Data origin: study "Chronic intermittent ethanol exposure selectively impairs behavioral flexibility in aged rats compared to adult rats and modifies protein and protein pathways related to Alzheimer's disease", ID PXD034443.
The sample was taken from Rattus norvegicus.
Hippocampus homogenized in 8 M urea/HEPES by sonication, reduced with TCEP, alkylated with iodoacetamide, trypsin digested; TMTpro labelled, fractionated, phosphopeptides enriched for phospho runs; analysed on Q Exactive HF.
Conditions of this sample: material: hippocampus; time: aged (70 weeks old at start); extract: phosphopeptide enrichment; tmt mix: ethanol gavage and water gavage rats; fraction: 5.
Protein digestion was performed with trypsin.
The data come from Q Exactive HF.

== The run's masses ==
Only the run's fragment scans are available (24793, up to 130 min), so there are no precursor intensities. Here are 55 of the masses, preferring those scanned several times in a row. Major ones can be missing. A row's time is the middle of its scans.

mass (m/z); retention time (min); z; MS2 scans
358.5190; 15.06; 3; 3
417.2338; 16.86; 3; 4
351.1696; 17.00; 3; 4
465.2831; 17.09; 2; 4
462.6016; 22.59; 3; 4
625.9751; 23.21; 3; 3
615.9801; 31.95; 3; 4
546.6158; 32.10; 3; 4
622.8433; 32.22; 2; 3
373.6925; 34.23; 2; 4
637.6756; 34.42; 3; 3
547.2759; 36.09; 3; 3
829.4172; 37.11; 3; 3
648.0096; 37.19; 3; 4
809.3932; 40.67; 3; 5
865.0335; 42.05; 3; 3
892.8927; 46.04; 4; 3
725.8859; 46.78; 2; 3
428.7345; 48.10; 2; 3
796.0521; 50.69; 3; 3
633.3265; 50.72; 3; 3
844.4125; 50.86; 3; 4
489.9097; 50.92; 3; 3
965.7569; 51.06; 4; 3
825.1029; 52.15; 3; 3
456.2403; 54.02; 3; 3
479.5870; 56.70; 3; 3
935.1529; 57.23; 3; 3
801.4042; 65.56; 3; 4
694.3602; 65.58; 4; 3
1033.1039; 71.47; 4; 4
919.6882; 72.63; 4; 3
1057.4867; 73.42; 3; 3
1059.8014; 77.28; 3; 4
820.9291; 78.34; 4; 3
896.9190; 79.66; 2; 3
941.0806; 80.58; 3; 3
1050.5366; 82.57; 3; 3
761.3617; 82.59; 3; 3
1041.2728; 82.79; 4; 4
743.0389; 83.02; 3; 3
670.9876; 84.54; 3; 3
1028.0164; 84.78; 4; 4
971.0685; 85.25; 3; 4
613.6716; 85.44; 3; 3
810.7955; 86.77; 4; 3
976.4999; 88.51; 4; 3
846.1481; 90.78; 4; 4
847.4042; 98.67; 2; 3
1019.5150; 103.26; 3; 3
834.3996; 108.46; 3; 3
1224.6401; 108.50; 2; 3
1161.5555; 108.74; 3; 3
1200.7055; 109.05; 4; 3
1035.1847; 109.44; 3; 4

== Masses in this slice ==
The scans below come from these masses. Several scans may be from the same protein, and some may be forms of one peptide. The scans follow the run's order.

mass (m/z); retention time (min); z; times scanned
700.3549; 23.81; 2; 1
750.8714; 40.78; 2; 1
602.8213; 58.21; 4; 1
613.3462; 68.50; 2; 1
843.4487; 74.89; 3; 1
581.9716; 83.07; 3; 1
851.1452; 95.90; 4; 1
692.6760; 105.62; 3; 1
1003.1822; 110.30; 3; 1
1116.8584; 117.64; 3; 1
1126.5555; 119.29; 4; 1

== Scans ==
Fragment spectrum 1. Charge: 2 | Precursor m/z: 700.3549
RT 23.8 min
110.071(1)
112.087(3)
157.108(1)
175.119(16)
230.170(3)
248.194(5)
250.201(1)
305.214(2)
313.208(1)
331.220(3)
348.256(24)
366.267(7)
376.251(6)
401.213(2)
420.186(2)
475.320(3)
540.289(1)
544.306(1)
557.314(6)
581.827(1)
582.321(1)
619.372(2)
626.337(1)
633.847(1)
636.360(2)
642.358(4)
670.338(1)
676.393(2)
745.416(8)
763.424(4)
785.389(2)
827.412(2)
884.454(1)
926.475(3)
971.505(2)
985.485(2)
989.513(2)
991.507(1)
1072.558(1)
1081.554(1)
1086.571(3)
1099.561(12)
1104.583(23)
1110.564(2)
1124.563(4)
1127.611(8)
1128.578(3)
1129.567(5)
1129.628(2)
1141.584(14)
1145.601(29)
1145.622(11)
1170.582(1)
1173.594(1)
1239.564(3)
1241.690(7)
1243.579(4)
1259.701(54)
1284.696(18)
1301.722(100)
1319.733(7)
Assignments:
175.119	y1
331.220	y2
557.314	y4
376.251	b1
475.320	b2
619.372	b4
676.393	b5
157.108	y1-H2O
313.208	y2-H2O
540.289	y4-NH3
626.337	y5-H3PO4
827.412	y8-H3PO4
926.475	y9-H3PO4
745.416	b6-H3PO4
971.505	b8-H3PO4
1127.611	b9-H3PO4
348.256	a1
112.087	imm. R-NH3
305.214	intact tag
Ranked matches:
* [TMTpro]-AVSGGS[Phospho]PERR, probability 0.99

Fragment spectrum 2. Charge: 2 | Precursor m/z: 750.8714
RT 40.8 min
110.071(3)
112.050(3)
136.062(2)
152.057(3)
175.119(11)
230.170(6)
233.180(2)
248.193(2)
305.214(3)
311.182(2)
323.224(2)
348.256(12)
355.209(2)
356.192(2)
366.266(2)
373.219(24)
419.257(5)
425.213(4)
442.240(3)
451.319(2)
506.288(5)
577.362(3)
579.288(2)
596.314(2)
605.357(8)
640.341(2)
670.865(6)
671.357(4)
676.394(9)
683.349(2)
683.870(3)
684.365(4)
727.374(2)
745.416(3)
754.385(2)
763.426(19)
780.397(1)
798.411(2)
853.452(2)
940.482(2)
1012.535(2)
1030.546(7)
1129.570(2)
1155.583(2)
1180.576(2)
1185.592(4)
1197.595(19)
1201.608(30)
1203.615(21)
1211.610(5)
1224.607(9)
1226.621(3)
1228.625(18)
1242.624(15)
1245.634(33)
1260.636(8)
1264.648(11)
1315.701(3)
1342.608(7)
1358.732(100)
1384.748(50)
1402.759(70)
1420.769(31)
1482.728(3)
Assignments:
175.119	y1
373.219	y3
419.257	b1
506.288	b2
605.357	b3
676.394	b4
763.426	b5
355.209	y3-H2O
356.192	y3-NH3
442.240	y4-H3PO4
640.341	y6-H3PO4
727.374	y7-H3PO4
798.411	y8-H3PO4
745.416	b5-H2O
1030.546	b8-H3PO4
577.362	a3
305.214	intact tag
Ranked matches:
* [TMTpro]-NSVASPTS[Phospho]PTR, probability 0.95

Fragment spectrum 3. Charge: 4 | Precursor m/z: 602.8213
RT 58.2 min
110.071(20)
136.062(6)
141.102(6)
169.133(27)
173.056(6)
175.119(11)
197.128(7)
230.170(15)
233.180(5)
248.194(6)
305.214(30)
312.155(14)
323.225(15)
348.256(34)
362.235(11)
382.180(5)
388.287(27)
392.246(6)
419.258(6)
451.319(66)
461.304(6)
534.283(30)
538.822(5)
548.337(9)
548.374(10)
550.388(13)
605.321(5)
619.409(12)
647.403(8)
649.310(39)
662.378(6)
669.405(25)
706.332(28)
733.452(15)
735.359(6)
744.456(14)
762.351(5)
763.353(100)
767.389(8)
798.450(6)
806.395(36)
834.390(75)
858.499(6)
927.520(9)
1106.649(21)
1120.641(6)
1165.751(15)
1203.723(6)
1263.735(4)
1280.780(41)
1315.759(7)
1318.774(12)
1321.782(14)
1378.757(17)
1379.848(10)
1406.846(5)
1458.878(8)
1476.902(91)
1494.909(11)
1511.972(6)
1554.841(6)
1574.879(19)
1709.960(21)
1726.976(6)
Assignments:
451.319	y1
550.388	y2
1263.735	y5
1378.757	y6
1574.879	y8
362.235	b1
419.258	b2
534.283	b3
649.310	b4
706.332	b5
763.353	b6
834.390	b7
619.409	y3-H3PO4
733.452	y4-H3PO4
1165.751	y5-H3PO4
1280.780	y6-H3PO4
1379.848	y7-H3PO4
1476.902	y8-H3PO4
735.359	a6
806.395	a7
169.133	PV-CO internal
173.056	GD internal
197.128	PV internal
312.155	PVD internal
548.337	DK[TMTpro] internal
647.403	VDK[TMTpro] internal
662.378	DK[TMTpro]N internal
744.456	PVDK[TMTpro] internal
858.499	PVDK[TMTpro]N internal
305.214	intact tag
Ranked matches:
* [TMTpro]-GGDDGGAPVDK[TMTpro]NS[Phospho]VK[TMTpro], probability 0.99

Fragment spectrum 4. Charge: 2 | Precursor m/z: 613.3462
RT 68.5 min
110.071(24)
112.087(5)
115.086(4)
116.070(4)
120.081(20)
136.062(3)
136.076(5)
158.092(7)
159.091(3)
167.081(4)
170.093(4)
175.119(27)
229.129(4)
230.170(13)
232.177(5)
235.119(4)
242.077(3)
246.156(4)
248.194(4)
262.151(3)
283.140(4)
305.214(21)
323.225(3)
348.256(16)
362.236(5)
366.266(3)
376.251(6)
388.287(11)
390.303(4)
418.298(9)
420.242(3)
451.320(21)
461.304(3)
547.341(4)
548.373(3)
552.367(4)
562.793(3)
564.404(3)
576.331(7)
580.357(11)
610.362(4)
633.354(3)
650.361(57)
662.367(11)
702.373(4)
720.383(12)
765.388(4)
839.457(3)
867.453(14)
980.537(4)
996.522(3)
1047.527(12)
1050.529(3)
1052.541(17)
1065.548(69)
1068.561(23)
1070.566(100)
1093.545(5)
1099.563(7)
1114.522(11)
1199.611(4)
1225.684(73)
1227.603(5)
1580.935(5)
Assignments:
175.119	y1
246.156	y2
650.361	y6
765.388	y7
362.236	b1
461.304	b2
576.331	b3
633.354	b4
720.383	b5
867.453	b6
980.537	b7
158.092	y1-NH3
229.129	y2-NH3
702.373	b5-H2O
839.457	a6
1225.684	p
112.087	imm. R-NH3
120.081	imm. F
305.214	intact tag
Ranked matches:
* [TMTpro]-GVDGSFLAR, probability 0.99

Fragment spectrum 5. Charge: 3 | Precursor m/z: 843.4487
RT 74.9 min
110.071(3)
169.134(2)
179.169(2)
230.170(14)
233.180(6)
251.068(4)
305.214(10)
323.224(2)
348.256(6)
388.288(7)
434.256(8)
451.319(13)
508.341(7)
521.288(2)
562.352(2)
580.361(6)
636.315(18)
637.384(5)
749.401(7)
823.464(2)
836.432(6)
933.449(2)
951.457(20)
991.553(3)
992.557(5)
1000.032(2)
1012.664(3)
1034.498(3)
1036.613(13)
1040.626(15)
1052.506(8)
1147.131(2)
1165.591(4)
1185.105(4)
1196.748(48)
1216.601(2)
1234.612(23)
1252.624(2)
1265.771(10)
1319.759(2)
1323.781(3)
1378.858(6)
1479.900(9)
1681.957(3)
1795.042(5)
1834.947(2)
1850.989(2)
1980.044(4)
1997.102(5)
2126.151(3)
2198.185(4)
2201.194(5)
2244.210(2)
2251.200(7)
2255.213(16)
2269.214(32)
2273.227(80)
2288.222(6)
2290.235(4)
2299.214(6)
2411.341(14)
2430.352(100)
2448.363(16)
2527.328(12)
Assignments:
451.319	y1
580.361	y2
1012.664	y3
1196.748	y5
434.256	b1
521.288	b2
636.315	b3
749.401	b4
836.432	b5
951.457	b6
1052.506	b7
1165.591	b8
562.352	y2-H2O
1265.771	y6-H3PO4
1378.858	y7-H3PO4
1479.900	y8-H3PO4
1681.957	y10-H3PO4
1795.042	y11-H3PO4
1997.102	y13-H3PO4
933.449	b6-H2O
1034.498	b7-H2O
1234.612	b9-H3PO4
1850.989	b12-H3PO4
1980.044	b13-H3PO4
305.214	intact tag
Ranked matches:
* [TMTpro]-ESDLSDTLS[Phospho]PSK[TMTpro]EK[TMTpro], probability 0.98

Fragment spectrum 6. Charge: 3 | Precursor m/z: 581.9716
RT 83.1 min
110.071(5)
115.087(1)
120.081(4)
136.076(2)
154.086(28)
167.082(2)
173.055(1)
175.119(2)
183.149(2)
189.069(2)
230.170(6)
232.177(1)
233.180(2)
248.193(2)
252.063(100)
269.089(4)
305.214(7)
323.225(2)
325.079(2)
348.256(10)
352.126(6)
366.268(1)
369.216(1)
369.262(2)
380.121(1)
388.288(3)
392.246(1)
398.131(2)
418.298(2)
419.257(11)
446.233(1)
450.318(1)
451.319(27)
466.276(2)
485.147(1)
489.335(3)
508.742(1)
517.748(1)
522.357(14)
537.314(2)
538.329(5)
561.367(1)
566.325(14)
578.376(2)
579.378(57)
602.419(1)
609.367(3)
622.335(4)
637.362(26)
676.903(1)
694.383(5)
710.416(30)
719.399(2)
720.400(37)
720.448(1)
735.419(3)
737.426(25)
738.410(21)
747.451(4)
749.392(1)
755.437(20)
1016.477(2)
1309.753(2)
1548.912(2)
Assignments: nothing assigned
Ranked matches: unknown

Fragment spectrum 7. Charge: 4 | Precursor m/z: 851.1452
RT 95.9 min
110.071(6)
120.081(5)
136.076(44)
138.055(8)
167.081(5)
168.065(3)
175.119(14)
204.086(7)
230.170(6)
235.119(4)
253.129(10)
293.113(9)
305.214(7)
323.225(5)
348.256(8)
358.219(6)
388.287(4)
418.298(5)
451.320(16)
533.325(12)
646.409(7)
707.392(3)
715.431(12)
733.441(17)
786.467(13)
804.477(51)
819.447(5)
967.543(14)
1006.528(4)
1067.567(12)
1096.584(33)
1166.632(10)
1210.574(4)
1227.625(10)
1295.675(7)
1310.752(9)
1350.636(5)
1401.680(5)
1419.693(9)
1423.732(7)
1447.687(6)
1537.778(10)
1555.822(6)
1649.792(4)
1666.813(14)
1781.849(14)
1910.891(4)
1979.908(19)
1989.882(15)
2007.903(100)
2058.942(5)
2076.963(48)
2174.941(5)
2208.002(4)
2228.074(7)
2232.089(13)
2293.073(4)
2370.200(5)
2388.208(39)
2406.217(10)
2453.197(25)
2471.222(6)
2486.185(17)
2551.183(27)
Assignments:
175.119	y1
1067.567	y6
1166.632	y7
1295.675	y8
1423.732	y9
1537.778	y10
1666.813	y11
1781.849	y12
1910.891	y13
2174.941	y15
418.298	b1
533.325	b2
646.409	b3
733.441	b4
804.477	b5
967.543	b6
1096.584	b7
1227.625	b8
1649.792	y11-NH3
1979.908	y14-H3PO4
2076.963	y15-H3PO4
2208.002	y16-H3PO4
715.431	b4-H2O
786.467	b5-H2O
293.113	YE internal
136.076	imm. Y
305.214	intact tag
Ranked matches:
* [TMTpro]-LDLSAYEMPS[Phospho]EDENQEVSEEK[TMTpro]DR, probability 0.99

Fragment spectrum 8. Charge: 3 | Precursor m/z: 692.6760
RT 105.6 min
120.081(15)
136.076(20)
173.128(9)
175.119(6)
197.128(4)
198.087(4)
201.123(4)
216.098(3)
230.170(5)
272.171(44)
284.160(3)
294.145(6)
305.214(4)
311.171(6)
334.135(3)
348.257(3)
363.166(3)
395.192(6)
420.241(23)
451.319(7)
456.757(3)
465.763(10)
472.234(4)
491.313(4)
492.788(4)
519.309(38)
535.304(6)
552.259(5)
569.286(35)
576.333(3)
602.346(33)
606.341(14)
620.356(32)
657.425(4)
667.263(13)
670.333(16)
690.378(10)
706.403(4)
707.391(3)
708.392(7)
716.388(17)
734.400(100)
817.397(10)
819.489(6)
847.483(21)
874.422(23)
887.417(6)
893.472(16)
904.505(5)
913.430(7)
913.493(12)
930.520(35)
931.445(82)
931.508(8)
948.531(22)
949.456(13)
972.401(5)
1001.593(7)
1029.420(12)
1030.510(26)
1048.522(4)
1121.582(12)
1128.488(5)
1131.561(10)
Assignments:
175.119	y1
272.171	y2
667.263	y5
334.135	y5^2
972.401	y8
1029.420	y9
1128.488	y10
420.241	b1
519.309	b2
620.356	b3
734.400	b4
847.483	b5
948.531	b6
472.234	y4-H3PO4
569.286	y5-H3PO4
670.333	y6-H3PO4
817.397	y7-H3PO4
874.422	y8-H3PO4
931.445	y9-H3PO4
1030.510	y10-H3PO4
1131.561	y11-H3PO4
602.346	b3-H2O
716.388	b4-H2O
930.520	b6-H2O
931.508	b6-NH3
491.313	a2
706.403	a4
819.489	a5
173.128	VT-CO internal
198.087	TN-H2O internal
201.123	VT internal
216.098	TN internal
363.166	GGFT internal
120.081	imm. F
305.214	intact tag
Ranked matches:
* [TMTpro]-DVTNLTVGGFTPMS[Phospho]PR, probability 0.99

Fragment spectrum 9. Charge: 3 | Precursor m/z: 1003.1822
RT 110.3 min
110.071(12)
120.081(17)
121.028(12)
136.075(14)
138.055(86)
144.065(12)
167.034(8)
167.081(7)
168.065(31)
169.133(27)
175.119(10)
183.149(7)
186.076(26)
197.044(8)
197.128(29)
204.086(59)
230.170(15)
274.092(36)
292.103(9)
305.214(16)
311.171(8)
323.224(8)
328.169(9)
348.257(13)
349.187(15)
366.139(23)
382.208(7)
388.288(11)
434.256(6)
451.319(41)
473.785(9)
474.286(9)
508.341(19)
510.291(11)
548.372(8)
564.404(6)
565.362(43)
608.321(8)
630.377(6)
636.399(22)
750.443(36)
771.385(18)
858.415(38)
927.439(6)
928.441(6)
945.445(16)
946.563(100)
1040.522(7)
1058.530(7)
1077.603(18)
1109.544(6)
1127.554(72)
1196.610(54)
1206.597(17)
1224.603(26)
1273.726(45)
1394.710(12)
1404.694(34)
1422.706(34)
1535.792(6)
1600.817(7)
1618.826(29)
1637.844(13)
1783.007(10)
Assignments:
451.319	y1
508.341	y2
565.362	y3
636.399	y4
750.443	y5
946.563	y7
473.785	y7^2
1077.603	y8
1273.726	y10
1783.007	y15
434.256	b1
608.321	b3
771.385	b4
858.415	b5
945.445	b6
1058.530	b7
927.439	b6-H2O
1040.522	b7-H2O
1127.554	b8-H3PO4
1224.603	b9-H3PO4
1422.706	b11-H3PO4
1535.792	b12-H3PO4
169.133	PV-CO internal
197.128	PV internal
311.171	PVN internal
328.169	PVM internal
382.208	PVNA internal
510.291	PPTLT internal
136.075	imm. Y
305.214	intact tag
474.286	y7^2 isotope
928.441	b6-H2O isotope
Ranked matches:
* [TMTpro]-ESSYSSLS[Phospho]PPTLTPVMPVNAGGK[TMTpro], probability 0.98

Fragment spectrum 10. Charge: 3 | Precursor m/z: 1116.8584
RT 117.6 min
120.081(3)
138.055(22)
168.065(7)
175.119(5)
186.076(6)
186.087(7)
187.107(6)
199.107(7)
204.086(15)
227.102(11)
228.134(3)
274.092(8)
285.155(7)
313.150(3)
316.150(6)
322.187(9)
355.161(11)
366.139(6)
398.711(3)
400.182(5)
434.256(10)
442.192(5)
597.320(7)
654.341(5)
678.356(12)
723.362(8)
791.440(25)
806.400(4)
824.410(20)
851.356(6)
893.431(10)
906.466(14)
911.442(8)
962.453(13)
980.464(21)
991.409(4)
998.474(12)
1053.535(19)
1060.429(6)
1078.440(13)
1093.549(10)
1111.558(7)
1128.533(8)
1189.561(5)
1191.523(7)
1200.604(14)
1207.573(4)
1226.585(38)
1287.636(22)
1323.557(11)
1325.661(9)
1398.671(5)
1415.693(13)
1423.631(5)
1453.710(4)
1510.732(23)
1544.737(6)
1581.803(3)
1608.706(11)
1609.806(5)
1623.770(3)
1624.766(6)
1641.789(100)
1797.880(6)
Assignments:
175.119	y1
322.187	y2
678.356	y5
791.440	y6
906.466	y7
1053.535	y8
1200.604	y9
1287.636	y10
1415.693	y11
1544.737	y12
1641.789	y13
1797.880	y15
434.256	b1
597.320	b2
654.341	b3
1423.631	b10
1608.706	b12
1398.671	y11-NH3
1623.770	y13-H2O
1624.766	y13-NH3
723.362	b4-H3PO4
824.410	b5-H3PO4
911.442	b6-H3PO4
991.409	b6-H2O
998.474	b7-H3PO4
1078.440	b7-H2O
1111.558	b8-H3PO4
1191.523	b8-H2O
1226.585	b9-H3PO4
1325.661	b10-H3PO4
1453.710	b11-H3PO4
1510.732	b12-H3PO4
1609.806	b13-H3PO4
186.087	QG internal
199.107	PE-CO internal
227.102	PE internal
228.134	VQ internal
285.155	VQG internal
316.150	SID internal
355.161	PEQ internal
400.182	DVQG internal
442.192	PEQS internal
120.081	imm. F
Ranked matches:
* [TMTpro]-EYGS[Phospho]TSSIDVQGVPEQSFFDILNEFR, probability 0.80
* [TMTpro]-EYGST[Phospho]SSIDVQGVPEQSFFDILNEFR, probability 0.10
* [TMTpro]-EYGSTS[Phospho]SIDVQGVPEQSFFDILNEFR, probability 0.10

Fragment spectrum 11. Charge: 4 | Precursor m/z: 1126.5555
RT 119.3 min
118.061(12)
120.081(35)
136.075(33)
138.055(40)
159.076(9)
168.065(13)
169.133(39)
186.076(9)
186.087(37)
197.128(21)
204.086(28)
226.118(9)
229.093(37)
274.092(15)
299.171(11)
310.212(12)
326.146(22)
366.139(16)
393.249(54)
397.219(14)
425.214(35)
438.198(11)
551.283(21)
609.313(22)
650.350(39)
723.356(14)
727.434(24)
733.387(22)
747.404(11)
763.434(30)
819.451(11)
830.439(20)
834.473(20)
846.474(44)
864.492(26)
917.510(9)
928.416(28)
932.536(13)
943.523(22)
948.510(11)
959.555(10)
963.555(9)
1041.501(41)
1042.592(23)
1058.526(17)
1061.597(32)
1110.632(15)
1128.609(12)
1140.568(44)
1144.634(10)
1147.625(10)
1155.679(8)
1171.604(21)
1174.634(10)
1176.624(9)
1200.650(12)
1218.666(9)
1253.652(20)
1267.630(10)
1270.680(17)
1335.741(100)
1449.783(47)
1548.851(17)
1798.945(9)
Assignments: nothing assigned
Ranked matches: not identified

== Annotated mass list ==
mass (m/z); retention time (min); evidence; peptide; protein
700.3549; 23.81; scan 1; [TMTpro]-AVSGGS[Phospho]PERR; Ccdc120
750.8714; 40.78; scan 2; [TMTpro]-NSVASPTS[Phospho]PTR; Ccdc120
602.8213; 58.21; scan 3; [TMTpro]-GGDDGGAPVDK[TMTpro]NS[Phospho]VK[TMTpro]; Wdr81
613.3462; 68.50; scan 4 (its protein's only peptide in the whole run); [TMTpro]-GVDGSFLAR; Ptpn11 (rests on one peptide)
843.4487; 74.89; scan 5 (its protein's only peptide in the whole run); [TMTpro]-ESDLSDTLS[Phospho]PSK[TMTpro]EK[TMTpro]; Slmap (rests on one peptide)
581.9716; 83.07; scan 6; unknown; -
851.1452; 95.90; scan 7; [TMTpro]-LDLSAYEMPS[Phospho]EDENQEVSEEK[TMTpro]DR; Wdr81
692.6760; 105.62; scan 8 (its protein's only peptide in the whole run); [TMTpro]-DVTNLTVGGFTPMS[Phospho]PR; Supt5h (rests on one peptide)
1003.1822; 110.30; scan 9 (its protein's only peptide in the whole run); [TMTpro]-ESSYSSLS[Phospho]PPTLTPVMPVNAGGK[TMTpro]; Jmjd1c (rests on one peptide)
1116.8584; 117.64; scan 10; [TMTpro]-EYGS[Phospho]TSSIDVQGVPEQSFFDILNEFR (site uncertain); Sipa1l3
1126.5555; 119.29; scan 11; unknown; -

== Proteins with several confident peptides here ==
- Scans 1 and 2: 2 peptides of Coiled-coil domain containing 120 (Ccdc120, A0ABK0L0U5). These scans cover residues 298-307 and 326-336 of its 708 residues.
- Scans 3 and 7: 2 peptides of WD repeat-containing protein 81 (Wdr81, D4A929). These scans cover residues 297-319 and 1118-1132 of its 1933 residues.